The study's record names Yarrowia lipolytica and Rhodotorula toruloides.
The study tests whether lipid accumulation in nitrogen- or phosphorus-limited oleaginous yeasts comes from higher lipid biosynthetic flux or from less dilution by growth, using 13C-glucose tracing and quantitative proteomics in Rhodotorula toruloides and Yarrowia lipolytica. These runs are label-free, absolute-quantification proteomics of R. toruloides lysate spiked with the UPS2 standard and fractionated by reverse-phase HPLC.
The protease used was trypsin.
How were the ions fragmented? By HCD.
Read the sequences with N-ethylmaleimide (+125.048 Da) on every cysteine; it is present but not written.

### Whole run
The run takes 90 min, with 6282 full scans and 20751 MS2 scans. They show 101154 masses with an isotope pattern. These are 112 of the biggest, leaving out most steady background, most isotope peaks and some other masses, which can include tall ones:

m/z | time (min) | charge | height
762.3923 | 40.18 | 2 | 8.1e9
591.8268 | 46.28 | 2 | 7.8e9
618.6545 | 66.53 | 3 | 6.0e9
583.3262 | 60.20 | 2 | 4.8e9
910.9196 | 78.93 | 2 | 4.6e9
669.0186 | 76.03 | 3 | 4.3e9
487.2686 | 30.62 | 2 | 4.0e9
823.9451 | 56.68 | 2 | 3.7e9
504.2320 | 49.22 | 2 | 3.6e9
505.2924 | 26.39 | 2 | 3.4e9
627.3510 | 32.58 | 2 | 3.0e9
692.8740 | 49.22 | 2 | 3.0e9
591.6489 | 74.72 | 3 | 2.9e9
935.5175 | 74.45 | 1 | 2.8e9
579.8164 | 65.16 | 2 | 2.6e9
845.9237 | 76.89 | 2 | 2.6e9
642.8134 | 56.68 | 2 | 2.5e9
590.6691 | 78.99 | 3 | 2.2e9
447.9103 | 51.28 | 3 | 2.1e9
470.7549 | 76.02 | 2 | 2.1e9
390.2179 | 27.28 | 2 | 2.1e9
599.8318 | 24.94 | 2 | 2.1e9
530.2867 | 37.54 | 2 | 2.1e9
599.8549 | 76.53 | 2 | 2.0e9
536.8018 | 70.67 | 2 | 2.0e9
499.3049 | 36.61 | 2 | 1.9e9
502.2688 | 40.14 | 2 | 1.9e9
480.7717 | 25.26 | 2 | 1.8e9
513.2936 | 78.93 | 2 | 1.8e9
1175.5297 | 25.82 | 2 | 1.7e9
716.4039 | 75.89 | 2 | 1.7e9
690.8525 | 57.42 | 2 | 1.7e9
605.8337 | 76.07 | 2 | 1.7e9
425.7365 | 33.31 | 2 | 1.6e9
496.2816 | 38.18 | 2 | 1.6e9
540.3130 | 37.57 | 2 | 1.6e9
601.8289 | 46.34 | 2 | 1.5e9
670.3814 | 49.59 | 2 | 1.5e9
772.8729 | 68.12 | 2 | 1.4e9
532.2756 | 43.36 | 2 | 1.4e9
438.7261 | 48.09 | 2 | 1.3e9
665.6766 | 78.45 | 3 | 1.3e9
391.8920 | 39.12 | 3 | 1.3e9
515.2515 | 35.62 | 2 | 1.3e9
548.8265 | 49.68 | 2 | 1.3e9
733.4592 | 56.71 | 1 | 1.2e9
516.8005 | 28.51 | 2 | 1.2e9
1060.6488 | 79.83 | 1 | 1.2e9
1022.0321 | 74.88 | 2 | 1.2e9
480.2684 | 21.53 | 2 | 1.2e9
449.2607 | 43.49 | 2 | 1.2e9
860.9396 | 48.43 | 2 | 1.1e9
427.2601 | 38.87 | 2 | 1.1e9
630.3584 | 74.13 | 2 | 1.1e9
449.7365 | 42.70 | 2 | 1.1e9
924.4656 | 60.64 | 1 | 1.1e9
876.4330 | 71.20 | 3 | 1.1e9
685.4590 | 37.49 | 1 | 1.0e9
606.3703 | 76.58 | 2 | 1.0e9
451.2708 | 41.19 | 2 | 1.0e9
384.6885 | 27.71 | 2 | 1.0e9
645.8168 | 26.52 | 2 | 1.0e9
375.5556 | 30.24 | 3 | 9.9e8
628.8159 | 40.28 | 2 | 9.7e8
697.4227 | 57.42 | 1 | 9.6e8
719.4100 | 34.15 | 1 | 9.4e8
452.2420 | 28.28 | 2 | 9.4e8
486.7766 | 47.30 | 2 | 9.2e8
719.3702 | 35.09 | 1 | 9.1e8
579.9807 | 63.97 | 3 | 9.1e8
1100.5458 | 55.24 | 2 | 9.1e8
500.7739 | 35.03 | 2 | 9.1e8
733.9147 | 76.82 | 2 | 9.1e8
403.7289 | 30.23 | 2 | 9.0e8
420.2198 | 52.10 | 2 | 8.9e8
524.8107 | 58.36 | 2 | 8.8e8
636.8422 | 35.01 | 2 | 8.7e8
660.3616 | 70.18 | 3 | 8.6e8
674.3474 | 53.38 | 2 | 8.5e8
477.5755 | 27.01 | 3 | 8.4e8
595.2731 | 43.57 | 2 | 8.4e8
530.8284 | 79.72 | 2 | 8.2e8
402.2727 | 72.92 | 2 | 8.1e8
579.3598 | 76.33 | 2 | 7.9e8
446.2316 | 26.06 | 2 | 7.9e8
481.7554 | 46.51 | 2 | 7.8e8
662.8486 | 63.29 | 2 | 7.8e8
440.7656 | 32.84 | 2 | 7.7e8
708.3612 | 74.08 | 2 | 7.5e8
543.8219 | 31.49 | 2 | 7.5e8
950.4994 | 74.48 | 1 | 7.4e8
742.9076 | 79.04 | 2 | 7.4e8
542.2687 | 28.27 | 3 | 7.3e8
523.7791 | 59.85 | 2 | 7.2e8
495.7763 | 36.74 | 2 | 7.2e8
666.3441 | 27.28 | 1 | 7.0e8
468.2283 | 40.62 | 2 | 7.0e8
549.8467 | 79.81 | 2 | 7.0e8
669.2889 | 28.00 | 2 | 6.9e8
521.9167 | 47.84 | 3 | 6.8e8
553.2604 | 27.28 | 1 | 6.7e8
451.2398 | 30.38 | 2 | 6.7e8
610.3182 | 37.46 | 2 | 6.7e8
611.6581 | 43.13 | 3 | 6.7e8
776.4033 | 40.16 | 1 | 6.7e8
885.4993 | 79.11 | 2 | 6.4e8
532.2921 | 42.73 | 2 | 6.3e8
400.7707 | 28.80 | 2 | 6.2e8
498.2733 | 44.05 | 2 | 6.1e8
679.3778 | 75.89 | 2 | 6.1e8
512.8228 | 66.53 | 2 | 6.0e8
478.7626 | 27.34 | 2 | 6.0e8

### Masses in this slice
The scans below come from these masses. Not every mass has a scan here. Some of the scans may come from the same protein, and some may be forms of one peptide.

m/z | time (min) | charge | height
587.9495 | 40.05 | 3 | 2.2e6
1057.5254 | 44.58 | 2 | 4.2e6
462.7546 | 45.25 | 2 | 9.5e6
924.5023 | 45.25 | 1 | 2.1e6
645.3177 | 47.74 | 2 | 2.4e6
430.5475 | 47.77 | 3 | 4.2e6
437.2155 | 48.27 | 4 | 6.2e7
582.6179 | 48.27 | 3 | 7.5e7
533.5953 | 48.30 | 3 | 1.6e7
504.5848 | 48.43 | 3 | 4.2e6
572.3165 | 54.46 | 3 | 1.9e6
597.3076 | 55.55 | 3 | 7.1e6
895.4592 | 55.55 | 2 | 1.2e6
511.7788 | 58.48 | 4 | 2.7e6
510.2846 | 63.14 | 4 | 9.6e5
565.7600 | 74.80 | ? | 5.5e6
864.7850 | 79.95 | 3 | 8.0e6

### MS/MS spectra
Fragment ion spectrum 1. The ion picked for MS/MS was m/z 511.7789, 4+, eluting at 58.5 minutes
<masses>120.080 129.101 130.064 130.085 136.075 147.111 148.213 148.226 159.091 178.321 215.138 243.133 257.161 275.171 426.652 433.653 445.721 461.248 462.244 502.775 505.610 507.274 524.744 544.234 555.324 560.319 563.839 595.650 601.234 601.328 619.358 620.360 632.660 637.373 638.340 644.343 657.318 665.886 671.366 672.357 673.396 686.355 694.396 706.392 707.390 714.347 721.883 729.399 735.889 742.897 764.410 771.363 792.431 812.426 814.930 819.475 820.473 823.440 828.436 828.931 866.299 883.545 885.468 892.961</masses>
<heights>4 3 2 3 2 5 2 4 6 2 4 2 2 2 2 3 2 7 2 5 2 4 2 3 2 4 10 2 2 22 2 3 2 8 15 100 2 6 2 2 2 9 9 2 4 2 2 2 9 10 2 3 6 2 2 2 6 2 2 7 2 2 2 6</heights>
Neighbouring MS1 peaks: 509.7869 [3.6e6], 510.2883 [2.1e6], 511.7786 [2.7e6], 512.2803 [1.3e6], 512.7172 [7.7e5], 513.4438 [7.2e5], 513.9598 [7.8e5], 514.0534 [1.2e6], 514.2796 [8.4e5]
Call: IEREEGGFSRPLLVWQK
Conf.: 99%
Not ruled out: -
Source protein: RNA methyltransferase (FGENESH: predicted gene_5.135, A0A0K3CAE9)
Annotation:
120.080  immonium F
129.101  y1-H2O
130.085  y1-NH3
147.111  y1
159.091  immonium W
215.138  a2
243.133  b2
257.161  y2-H2O
275.171  y2
461.248  y3
507.274  precursor-H2O 4+
544.234  int. EREE
555.324  y9-NH3 2+
560.319  y4
563.839  y9 2+
601.328  y15 3+
637.373  y10 2+
644.343  y16 3+
657.318  b5
665.886  y11 2+
673.396  y5
686.355  b12 2+
694.396  y12 2+
714.347  b6
742.897  b13 2+
771.363  b7
792.431  b14 2+
814.930  y14-NH3 2+
823.440  y14 2+
883.545  y7
885.468  b15 2+

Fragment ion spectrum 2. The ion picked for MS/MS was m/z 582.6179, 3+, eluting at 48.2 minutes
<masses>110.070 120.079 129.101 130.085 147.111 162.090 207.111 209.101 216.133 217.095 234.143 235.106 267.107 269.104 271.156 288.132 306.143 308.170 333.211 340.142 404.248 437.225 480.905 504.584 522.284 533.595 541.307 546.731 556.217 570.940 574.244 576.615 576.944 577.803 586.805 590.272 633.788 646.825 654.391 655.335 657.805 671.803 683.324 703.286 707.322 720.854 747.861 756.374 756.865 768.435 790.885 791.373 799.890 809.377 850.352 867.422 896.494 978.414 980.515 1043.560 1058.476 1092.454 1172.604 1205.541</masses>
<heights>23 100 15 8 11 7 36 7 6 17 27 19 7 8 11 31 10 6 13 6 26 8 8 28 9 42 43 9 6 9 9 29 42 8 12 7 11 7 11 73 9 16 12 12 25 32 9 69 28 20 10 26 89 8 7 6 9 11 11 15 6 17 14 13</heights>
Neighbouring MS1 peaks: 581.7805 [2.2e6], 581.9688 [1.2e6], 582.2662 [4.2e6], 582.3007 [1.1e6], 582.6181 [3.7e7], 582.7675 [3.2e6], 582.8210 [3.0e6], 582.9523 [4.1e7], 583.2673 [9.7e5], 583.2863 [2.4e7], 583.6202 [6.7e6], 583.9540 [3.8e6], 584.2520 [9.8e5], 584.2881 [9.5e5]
Call: FSAMHEFQNLHAVSK
Conf.: 99%
Not ruled out: -
Source protein: Glycogen [starch] synthase (AAT19DRAFT_9596, A0A2T0A2L6)
Annotation:
110.070  immonium H
120.079  immonium F
129.101  y1-H2O
130.085  y1-NH3
147.111  y1
207.111  a2
209.101  int. HA
216.133  y2-H2O
217.095  b2-H2O
234.143  y2
235.106  b2
267.107  int. HE
269.104  int. MH
271.156  y5 2+
288.132  b3-H2O
306.143  b3
308.170  int. HAV
333.211  y3
340.142  int. AMH
404.248  y4
480.905  y12 3+
504.584  y13 3+
522.284  y9 2+
533.595  y14 3+
541.307  y5
546.731  b9 2+
574.244  b5
576.615  precursor-H2O 3+
576.944  precursor-NH3 3+
577.803  y10-H2O 2+
586.805  y10 2+
646.825  y11-NH3 2+
654.391  y6
655.335  y11 2+
671.803  b11 2+
703.286  b6
707.322  b12 2+
720.854  y12 2+
756.374  y13 2+
768.435  y7
790.885  y14-H2O 2+
791.373  b14-H2O 2+
799.890  y14 2+
850.352  b7
896.494  y8
978.414  b8
1043.560  y9
1092.454  b9
1172.604  y10
1205.541  b10

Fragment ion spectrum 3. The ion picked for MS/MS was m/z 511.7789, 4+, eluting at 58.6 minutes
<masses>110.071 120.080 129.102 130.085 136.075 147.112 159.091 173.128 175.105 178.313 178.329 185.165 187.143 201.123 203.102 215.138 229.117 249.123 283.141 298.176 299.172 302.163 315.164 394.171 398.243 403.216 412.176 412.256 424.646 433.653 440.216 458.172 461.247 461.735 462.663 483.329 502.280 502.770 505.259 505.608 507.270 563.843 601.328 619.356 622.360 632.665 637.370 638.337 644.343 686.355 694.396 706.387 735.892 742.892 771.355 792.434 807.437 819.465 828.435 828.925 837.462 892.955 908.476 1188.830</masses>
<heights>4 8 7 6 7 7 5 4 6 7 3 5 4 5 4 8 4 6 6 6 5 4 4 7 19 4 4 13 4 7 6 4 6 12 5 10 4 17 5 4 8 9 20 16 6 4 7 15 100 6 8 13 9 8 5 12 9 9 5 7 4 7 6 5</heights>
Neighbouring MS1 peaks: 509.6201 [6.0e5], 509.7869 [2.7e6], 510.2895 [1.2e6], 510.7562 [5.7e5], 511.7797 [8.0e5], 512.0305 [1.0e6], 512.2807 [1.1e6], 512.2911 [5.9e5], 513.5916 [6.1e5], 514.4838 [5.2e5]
Same precursor as scan 1 and at about the same time. The peaks in common include that scan's b14 2+, y1, y3, y9 2+, y10 2+, y12 2+, y15 3+ and y16 3+.
Call: IEREEGGFSRPLLVWQK
Conf.: 99%
Not ruled out: -
Source protein: RNA methyltransferase (FGENESH: predicted gene_5.135, A0A0K3CAE9)
Annotation:
120.080  immonium F
129.102  y1-H2O
130.085  y1-NH3
147.112  y1
159.091  immonium W
215.138  a2
461.247  y3
507.270  precursor-H2O 4+
563.843  y9 2+
601.328  y15 3+
637.370  y10 2+
644.343  y16 3+
686.355  b12 2+
694.396  y12 2+
742.892  b13 2+
771.355  b7
792.434  b14 2+

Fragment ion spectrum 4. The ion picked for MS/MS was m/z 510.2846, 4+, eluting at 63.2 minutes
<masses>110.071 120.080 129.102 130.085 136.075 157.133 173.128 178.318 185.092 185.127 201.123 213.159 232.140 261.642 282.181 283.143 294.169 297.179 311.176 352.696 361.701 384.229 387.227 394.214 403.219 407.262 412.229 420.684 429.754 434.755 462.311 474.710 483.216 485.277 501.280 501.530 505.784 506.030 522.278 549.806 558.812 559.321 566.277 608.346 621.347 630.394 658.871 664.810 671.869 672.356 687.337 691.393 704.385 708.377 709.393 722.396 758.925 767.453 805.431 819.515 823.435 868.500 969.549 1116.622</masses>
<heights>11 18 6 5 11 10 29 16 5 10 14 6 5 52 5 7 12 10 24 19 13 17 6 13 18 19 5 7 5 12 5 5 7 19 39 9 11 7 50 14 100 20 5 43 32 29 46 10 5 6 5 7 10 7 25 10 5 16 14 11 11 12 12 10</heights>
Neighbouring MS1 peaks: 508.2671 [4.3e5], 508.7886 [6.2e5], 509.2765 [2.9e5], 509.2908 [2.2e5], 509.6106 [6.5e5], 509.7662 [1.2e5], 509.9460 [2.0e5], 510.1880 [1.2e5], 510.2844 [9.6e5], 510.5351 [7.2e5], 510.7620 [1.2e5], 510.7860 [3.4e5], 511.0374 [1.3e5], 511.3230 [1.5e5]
Call: RHIDVTTVFTTHATLLGR
Conf.: 99%
Not ruled out: -
Source protein: Glycogen [starch] synthase (AAT19DRAFT_9596, A0A2T0A2L6)
Annotation:
110.071  immonium H
120.080  immonium F
173.128  int. VT-CO
201.123  int. VT
232.140  y2
261.642  b4 2+
294.169  b2
311.176  b5 2+
352.696  b6-H2O 2+
361.701  b6 2+
384.229  y7 2+
403.219  b7-H2O 2+
412.229  b7 2+
434.755  y8 2+
485.277  y9 2+
505.784  precursor-H2O 4+
506.030  precursor-NH3 4+
522.278  b4
549.806  y10-H2O 2+
558.812  y10 2+
608.346  y11 2+
621.347  b5
630.394  y6
658.871  y12 2+
704.385  b6-H2O
709.393  y13 2+
722.396  b6
758.925  y14 2+
767.453  y7
805.431  b7-H2O
823.435  b7
868.500  y8
969.549  y9
1116.622  y10

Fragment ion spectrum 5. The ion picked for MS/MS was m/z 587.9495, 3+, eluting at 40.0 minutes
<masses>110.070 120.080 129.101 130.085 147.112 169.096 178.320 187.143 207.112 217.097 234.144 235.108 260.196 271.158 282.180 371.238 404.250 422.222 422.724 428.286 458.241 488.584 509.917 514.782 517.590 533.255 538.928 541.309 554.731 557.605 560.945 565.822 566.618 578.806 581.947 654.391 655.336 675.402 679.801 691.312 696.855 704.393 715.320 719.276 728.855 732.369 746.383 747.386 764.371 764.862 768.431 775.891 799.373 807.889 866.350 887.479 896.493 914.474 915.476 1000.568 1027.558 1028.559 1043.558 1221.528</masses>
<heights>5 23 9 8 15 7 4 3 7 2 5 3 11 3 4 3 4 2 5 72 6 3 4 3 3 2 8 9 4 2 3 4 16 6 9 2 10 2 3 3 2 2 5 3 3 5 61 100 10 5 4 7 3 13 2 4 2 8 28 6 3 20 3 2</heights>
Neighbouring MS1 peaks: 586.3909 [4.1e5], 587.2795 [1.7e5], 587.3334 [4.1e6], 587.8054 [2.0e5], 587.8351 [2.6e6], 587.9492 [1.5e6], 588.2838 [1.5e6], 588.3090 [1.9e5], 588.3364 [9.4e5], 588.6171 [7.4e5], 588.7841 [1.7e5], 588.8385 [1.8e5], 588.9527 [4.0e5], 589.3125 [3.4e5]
Relative to scan 2, this peptide measures about 15.99 Da heavier. Shared peaks include that scan's y4, y5, y5 2+, y6, y7, y8, y9 and y11 2+. Moved by the same mass, divided by the ion's charge: that scan's b6 to 719.276, b7 to 866.350, b9 2+ to 554.731, b10 to 1221.528, b11 2+ to 679.801.
Call: FSAM(ox)HEFQNLHAVSK
Conf.: 99%
Not ruled out: -
Source protein: Glycogen [starch] synthase (AAT19DRAFT_9596, A0A2T0A2L6)
Annotation:
110.070  immonium H
120.080  immonium F
129.101  y1-H2O
130.085  y1-NH3
147.112  y1
207.112  a2
217.097  b2-H2O
234.144  y2
235.108  b2
271.158  y5 2+
404.250  y4
509.917  y13 3+
538.928  y14 3+
541.309  y5
554.731  b9 2+
566.618  precursor-CH4SO 3+
581.947  precursor-H2O 3+
654.391  y6
655.336  y11 2+
679.801  b11 2+
696.855  y12-CH4SO 2+
715.320  b12 2+
719.276  b6
728.855  y12 2+
732.369  y13-CH4SO 2+
764.371  y13 2+
768.431  y7
775.891  y14-CH4SO 2+
807.889  y14 2+
866.350  b7
896.493  y8
1043.558  y9
1221.528  b10
Probable second peptide in the scan: TIRYPDPAIK (2+, m/z 587.33): y2 260.196, b3 371.238, y4 428.286, b6 746.383, b8 914.474, b9 1027.558

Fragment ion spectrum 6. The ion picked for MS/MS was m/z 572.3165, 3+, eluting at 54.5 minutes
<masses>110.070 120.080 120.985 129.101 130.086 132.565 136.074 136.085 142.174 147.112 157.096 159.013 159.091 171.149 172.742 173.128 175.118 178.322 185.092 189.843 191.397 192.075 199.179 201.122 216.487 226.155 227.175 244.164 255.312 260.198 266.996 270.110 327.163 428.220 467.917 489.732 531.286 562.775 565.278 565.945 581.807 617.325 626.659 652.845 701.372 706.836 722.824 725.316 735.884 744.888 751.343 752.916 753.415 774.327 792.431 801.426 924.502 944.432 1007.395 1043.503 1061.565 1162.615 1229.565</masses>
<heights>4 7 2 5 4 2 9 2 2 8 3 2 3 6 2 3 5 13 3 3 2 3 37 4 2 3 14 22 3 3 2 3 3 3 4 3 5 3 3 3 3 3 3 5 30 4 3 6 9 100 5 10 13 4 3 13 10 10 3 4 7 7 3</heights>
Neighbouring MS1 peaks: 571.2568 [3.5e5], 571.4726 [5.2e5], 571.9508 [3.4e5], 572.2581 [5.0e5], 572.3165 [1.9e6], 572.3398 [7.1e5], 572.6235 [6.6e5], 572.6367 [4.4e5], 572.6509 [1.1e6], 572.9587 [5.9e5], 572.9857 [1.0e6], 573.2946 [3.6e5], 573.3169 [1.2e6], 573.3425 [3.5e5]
Call: IISPAATHSYTIEALK
Conf.: 99%
Not ruled out: -
Source protein: Glycogen [starch] synthase (AAT19DRAFT_9596, A0A2T0A2L6)
Annotation:
110.070  immonium H
129.101  y1-H2O
130.086  y1-NH3
136.074  immonium Y
147.112  y1
157.096  int. SP-CO
173.128  int. IS-CO
185.092  int. SP
199.179  a2
201.122  int. IS
227.175  b2
260.198  y2
327.163  int. SPAA
467.917  y13 3+
531.286  y9 2+
581.807  y10 2+
617.325  y11 2+
652.845  y12 2+
701.372  y13 2+
735.884  y14-H2O 2+
744.888  y14 2+
792.431  y15-H2O 2+
801.426  y15 2+
924.502  y8
1061.565  y9
1162.615  y10

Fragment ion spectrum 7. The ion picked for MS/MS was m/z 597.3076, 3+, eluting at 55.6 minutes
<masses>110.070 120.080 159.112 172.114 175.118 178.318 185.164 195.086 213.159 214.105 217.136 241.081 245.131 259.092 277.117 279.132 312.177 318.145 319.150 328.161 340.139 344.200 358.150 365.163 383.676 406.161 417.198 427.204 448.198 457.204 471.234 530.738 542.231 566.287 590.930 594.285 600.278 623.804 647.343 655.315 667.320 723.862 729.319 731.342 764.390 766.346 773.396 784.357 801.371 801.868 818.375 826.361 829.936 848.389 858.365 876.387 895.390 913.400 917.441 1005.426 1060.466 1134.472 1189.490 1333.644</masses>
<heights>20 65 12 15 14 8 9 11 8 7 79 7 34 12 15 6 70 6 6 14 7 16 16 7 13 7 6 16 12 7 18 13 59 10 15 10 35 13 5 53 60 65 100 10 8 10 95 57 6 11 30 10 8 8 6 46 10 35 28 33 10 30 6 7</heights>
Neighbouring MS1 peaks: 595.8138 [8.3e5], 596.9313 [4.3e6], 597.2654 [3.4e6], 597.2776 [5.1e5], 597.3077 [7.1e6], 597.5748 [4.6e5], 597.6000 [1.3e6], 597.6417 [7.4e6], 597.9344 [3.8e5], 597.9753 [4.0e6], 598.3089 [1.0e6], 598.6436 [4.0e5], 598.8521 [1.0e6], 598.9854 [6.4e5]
Call: MIVLSDTIVSHSSSSAR
Conf.: 99%
Not ruled out: -
Source protein: Uroporphyrin-III C-methyltransferase (FGENESH: predicted gene_14.267, A0A0K3CUD8)
Annotation:
110.070  immonium H
175.118  y1
217.136  a2
245.131  b2
344.200  b3
417.198  int. LSDT
566.287  y11 2+
594.285  y6
623.804  y12 2+
667.320  y13 2+
723.862  y14 2+
731.342  y7
764.390  y15-H2O 2+
773.396  y15 2+
818.375  y8
829.936  y16 2+
917.441  y9
1333.644  y13
Probable second peptide in the scan: HGYIEEFEEIDDHR (3+, m/z 596.93): b2 195.086, y2 312.177, b3 358.150, y3 427.204, b4 471.234, y4 542.231, b5 600.278, y5 655.315, b6 729.319, y6 784.357, b7 876.387, y7 913.400, b8 1005.426, y8 1060.466, b9 1134.472

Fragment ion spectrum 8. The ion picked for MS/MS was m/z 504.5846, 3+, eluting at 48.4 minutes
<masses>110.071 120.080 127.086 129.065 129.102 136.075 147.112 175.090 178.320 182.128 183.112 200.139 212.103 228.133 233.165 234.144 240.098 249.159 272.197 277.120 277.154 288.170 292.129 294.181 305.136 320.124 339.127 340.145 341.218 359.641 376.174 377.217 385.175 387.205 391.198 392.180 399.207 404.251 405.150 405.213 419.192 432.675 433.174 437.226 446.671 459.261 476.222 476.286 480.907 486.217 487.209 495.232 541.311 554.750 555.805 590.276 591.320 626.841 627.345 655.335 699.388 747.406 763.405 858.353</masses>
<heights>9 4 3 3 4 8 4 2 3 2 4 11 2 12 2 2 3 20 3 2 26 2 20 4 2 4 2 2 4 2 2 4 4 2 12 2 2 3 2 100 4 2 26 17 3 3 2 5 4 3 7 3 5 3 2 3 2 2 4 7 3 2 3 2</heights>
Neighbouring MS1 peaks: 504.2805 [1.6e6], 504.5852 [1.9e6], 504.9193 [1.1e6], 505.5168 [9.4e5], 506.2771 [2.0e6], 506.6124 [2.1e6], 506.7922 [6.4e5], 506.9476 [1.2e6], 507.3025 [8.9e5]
Compared with scan 2, this peptide measures about 234.10 Da lighter. Shared peaks include scan 2's y1, y2, y4, y5, y11 2+ and y12 3+. Moved by the same mass, divided by the ion's charge: scan 2's b5 to 340.145 (b3 here), b9 to 858.353 (b7 here), b11 2+ to 554.750 (b9 2+ here), b12 2+ to 590.276 (b10 2+ here).
Call: AMHEFQNLHAVSK
Conf.: 90%
Not ruled out: -
Source protein: Glycogen [starch] synthase (AAT19DRAFT_9596, A0A2T0A2L6)
Annotation:
110.071  immonium H
120.080  immonium F
129.102  y1-H2O
147.112  y1
175.090  a2
234.144  y2
340.145  b3
404.251  y4
437.226  y11 3+
480.907  y12 3+
486.217  b8 2+
541.311  y5
554.750  b9 2+
590.276  b10 2+
655.335  y11 2+
858.353  b7

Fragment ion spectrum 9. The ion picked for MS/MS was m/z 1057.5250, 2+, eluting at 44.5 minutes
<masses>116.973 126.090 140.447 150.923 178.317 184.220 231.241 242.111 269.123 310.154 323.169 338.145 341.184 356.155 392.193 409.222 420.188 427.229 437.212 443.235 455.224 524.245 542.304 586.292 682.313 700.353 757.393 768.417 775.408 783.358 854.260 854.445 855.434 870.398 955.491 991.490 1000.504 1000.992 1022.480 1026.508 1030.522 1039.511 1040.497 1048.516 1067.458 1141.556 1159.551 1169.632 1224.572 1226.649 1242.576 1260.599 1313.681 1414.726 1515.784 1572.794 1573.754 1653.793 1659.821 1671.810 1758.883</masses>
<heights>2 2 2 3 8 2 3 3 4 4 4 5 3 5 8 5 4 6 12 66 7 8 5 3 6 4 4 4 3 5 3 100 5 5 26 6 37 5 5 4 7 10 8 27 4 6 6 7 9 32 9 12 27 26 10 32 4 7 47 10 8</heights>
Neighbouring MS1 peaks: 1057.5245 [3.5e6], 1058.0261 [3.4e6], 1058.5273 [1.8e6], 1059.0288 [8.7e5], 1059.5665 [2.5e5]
Call: GGPGSVSGTTSGLTTPGGTVPNGR
Conf.: 99%
Not ruled out: -
Source protein: Glycogen [starch] synthase (AAT19DRAFT_9596, A0A2T0A2L6)
Annotation:
242.111  int. PGS
269.123  b4
338.145  b5-H2O
341.184  int. PGSV
356.155  b5
427.229  a6
437.212  b6-H2O
443.235  y4
455.224  b6
524.245  b7-H2O
542.304  y5
682.313  b9-H2O
757.393  y8
783.358  b10-H2O
854.445  y9
870.398  b11-H2O
955.491  y10
991.490  y22-H2O 2+
1000.504  y22 2+
1039.511  y11-NH3
1040.497  b13-H2O
1048.516  precursor-H2O 2+
1141.556  b14-H2O
1159.551  b14
1169.632  y12
1226.649  y13
1242.576  b15-H2O
1260.599  b15
1313.681  y14
1414.726  y15
1515.784  y16
1572.794  y17
1653.793  b20-H2O
1659.821  y18
1671.810  b20
1758.883  y19

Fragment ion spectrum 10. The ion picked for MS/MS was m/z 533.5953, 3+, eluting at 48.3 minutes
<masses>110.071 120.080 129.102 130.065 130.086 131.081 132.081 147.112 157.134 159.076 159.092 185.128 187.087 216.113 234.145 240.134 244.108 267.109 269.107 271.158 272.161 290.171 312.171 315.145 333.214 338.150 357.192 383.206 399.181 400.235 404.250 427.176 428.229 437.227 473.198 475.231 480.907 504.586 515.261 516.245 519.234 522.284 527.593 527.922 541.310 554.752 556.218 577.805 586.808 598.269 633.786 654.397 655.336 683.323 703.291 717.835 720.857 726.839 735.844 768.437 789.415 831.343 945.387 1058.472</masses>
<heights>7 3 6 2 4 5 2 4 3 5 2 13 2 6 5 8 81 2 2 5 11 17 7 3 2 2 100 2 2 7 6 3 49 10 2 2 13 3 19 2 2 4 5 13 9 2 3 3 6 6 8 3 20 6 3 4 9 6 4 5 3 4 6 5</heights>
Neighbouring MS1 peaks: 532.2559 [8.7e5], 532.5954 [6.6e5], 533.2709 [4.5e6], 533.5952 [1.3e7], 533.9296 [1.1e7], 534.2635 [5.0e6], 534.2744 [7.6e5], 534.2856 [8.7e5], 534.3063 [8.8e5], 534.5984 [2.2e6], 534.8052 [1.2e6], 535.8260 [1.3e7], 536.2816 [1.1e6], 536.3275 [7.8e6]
Relative to scan 8, the neutral mass is about 87.03 Da heavier. Recurring here: that scan's y1, y2, y4, y5, y11 2+, y11 3+ and y12 3+. Shifted by that mass, divided by the ion's charge: that scan's b3 to 427.176 (b4 here), b7 to 945.387 (b8 here), b9 2+ to 598.269 (b10 2+ here), b10 2+ to 633.786 (b11 2+ here).
Call: SAMHEFQNLHAVSK
Conf.: 99%
Not ruled out: -
Source protein: Glycogen [starch] synthase (AAT19DRAFT_9596, A0A2T0A2L6)
Annotation:
110.071  immonium H
120.080  immonium F
129.102  y1-H2O
130.086  y1-NH3
131.081  a2
147.112  y1
159.076  b2
234.145  y2
271.158  y5 2+
333.214  y3
399.181  a4
404.250  y4
427.176  b4
437.227  y11 3+
473.198  b8 2+
480.907  y12 3+
504.586  y13 3+
522.284  y9 2+
527.593  precursor-H2O 3+
527.922  precursor-NH3 3+
541.310  y5
556.218  b5
577.805  y10-H2O 2+
586.808  y10 2+
598.269  b10 2+
633.786  b11 2+
654.397  y6
655.336  y11 2+
683.323  b12 2+
703.291  b6
717.835  b13-H2O 2+
720.857  y12 2+
726.839  b13 2+
768.437  y7
831.343  b7
945.387  b8
1058.472  b9

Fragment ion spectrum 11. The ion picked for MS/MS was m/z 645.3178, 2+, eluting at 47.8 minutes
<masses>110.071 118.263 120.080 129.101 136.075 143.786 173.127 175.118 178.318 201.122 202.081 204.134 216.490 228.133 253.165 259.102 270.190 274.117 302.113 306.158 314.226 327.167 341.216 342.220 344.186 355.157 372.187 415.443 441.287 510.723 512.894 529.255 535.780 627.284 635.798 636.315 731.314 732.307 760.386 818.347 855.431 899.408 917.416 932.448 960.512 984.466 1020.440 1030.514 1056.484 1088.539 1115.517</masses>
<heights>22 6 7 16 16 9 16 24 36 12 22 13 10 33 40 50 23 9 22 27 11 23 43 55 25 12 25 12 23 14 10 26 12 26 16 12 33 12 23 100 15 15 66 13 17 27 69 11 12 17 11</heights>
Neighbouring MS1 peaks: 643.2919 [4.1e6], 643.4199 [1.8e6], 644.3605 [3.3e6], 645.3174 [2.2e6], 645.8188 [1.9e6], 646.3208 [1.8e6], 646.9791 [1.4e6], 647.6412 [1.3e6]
Call: LRPPFEDEMR
Conf.: 90%
Not ruled out: -
Source protein: RNA methyltransferase (FGENESH: predicted gene_5.135, A0A0K3CAE9)
Annotation:
120.080  immonium F
175.118  y1
253.165  b2-NH3
270.190  b2
306.158  y2
510.723  y8 2+
636.315  precursor-H2O 2+
855.431  b7
984.466  b8
1020.440  y8
1115.517  b9

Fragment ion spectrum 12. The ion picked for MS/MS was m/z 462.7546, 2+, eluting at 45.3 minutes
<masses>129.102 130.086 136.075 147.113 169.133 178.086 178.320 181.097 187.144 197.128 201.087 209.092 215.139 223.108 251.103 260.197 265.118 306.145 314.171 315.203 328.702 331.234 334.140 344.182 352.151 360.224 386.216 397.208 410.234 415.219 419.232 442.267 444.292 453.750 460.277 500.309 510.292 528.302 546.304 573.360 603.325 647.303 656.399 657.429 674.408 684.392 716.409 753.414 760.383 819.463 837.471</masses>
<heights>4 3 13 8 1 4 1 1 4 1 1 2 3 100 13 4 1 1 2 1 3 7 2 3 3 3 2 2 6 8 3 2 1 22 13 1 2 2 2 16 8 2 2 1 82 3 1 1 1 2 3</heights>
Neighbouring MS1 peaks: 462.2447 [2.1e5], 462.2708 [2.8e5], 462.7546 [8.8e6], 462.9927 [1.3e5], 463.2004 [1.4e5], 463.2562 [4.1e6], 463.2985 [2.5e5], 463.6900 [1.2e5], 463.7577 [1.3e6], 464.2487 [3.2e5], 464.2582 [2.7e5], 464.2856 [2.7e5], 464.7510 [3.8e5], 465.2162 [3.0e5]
Call: SYTIEALK
Conf.: 99%
Not ruled out: -
Source protein: Glycogen [starch] synthase (AAT19DRAFT_9596, A0A2T0A2L6)
Annotation:
129.102  y1-H2O
130.086  y1-NH3
136.075  immonium Y
147.113  y1
187.144  int. TI-CO
197.128  int. TI-H2O
201.087  int. EA
215.139  int. TI
223.108  a2
251.103  b2
260.197  y2
265.118  int. YT
314.171  int. IEA
328.702  y6-H2O 2+
331.234  y3
334.140  b3-H2O
344.182  int. TIE
352.151  b3
410.234  y7-H2O 2+
415.219  int. TIEA
442.267  y4-H2O
453.750  precursor-H2O 2+
460.277  y4
573.360  y5
647.303  b6-H2O
656.399  y6-H2O
674.408  y6
760.383  b7-H2O
819.463  y7-H2O
837.471  y7

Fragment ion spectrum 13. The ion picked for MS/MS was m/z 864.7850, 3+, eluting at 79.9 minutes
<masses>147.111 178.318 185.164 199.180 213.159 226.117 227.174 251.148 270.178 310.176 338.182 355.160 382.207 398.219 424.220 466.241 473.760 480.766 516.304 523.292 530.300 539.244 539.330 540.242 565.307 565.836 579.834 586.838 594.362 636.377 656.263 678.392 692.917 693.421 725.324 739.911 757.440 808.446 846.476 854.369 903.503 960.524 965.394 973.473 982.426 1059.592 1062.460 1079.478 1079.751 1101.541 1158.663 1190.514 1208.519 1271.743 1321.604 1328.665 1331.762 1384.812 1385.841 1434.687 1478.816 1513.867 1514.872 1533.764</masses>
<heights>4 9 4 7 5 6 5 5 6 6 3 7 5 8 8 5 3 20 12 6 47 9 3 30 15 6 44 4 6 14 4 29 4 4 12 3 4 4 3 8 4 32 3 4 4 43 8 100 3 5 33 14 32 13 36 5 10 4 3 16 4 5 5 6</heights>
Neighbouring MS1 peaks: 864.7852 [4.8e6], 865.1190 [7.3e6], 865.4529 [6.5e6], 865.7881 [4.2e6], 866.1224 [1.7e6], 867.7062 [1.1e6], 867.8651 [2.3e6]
Call: SLHQVLPAGGVVIIEPQEWDNYK
Conf.: 99%
Not ruled out: -
Source protein: RNA methyltransferase (FGENESH: predicted gene_5.135, A0A0K3CAE9)
Annotation:
147.111  y1
185.164  int. VL-CO
199.180  int. II-CO
213.159  int. VL
226.117  int. PQ
227.174  int. II
251.148  int. LH
310.176  y2
338.182  b3
355.160  int. EPQ
382.207  int. PAGGV
424.220  y3
466.241  b4
480.766  b10 2+
530.300  b11 2+
539.244  y4
540.242  y8 2+
565.307  b5
579.834  b12 2+
636.377  b13 2+
656.263  int. PQEWD
678.392  b6
692.917  b14 2+
693.421  b14 2+ isotope
725.324  y5
757.440  b15 2+
846.476  b8
854.369  y6
903.503  b9
960.524  b10
965.394  y7-NH3
982.426  y7
1059.592  b11
1062.460  y8-NH3
1079.478  y8
1158.663  b12
1190.514  y9-H2O
1208.519  y9
1271.743  b13
1321.604  y10
1434.687  y11
1513.867  b15
1514.872  b15 isotope
1533.764  y12

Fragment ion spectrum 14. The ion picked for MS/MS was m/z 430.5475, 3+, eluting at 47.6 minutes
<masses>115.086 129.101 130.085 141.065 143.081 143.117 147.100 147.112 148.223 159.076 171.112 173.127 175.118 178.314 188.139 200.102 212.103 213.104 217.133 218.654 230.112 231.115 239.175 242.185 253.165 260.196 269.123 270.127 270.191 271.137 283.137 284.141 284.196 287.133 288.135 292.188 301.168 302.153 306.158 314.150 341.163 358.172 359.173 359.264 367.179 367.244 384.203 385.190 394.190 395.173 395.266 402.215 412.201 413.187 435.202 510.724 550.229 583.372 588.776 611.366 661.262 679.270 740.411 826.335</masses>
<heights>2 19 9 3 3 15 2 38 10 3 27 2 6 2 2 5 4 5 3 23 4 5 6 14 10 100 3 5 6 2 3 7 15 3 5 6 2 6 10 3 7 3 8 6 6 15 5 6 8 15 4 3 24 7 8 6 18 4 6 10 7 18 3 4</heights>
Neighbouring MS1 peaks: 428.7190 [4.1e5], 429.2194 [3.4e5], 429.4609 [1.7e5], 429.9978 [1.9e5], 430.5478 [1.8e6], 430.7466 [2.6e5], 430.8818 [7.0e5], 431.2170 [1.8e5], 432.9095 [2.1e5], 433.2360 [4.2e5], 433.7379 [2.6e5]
The same neutral mass as scan 11, in a different charge state and at about the same time. Recurring here: scan 11's b2, y1, y2 and y8 2+.
Call: LRPPFEDEMR
Conf.: 99%
Not ruled out: -
Source protein: RNA methyltransferase (FGENESH: predicted gene_5.135, A0A0K3CAE9)
Annotation:
175.118  y1
253.165  b2-NH3
270.191  b2
306.158  y2
367.244  b3
435.202  y3
510.724  y8 2+
550.229  y4
583.372  a5
588.776  y9 2+
611.366  b5
661.262  y5-H2O
679.270  y5
740.411  b6
826.335  y6

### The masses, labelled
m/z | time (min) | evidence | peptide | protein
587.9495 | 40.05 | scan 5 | FSAM(ox)HEFQNLHAVSK | Glycogen [starch] synthase (A0A2T0A2L6)
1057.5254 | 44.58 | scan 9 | GGPGSVSGTTSGLTTPGGTVPNGR | Glycogen [starch] synthase (A0A2T0A2L6)
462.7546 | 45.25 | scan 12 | SYTIEALK | Glycogen [starch] synthase (A0A2T0A2L6)
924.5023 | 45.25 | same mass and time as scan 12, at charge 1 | SYTIEALK | Glycogen [starch] synthase (A0A2T0A2L6)
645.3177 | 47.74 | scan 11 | LRPPFEDEMR | RNA methyltransferase (A0A0K3CAE9)
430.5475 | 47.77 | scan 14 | LRPPFEDEMR | RNA methyltransferase (A0A0K3CAE9)
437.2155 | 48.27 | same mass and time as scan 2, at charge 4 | FSAMHEFQNLHAVSK | Glycogen [starch] synthase (A0A2T0A2L6)
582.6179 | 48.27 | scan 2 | FSAMHEFQNLHAVSK | Glycogen [starch] synthase (A0A2T0A2L6)
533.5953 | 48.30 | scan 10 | SAMHEFQNLHAVSK | Glycogen [starch] synthase (A0A2T0A2L6)
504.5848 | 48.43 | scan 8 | AMHEFQNLHAVSK | Glycogen [starch] synthase (A0A2T0A2L6)
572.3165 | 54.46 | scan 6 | IISPAATHSYTIEALK | Glycogen [starch] synthase (A0A2T0A2L6)
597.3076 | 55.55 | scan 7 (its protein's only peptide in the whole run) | MIVLSDTIVSHSSSSAR | Uroporphyrin-III C-methyltransferase (A0A0K3CUD8) (rests on one peptide)
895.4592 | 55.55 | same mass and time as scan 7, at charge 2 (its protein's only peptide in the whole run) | MIVLSDTIVSHSSSSAR | Uroporphyrin-III C-methyltransferase (A0A0K3CUD8) (rests on one peptide)
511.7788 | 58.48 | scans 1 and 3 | IEREEGGFSRPLLVWQK | RNA methyltransferase (A0A0K3CAE9)
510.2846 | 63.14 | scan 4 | RHIDVTTVFTTHATLLGR | Glycogen [starch] synthase (A0A2T0A2L6)
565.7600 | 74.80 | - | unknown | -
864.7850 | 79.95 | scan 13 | SLHQVLPAGGVVIIEPQEWDNYK | RNA methyltransferase (A0A0K3CAE9)

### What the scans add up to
- Scans 1, 3, 11, 13 and 14: 3 peptides of RNA methyltransferase (FGENESH: predicted gene_5.135, A0A0K3CAE9). These scans cover residues 192-214, 232-241 and 251-267 of its 269 residues.
- Scans 2, 4, 5, 6, 8, 9, 10 and 12: 7 peptides of Glycogen [starch] synthase (AAT19DRAFT_9596, A0A2T0A2L6). These scans cover residues 193-210, 286-300, 365-380 and 710-733 of its 755 residues.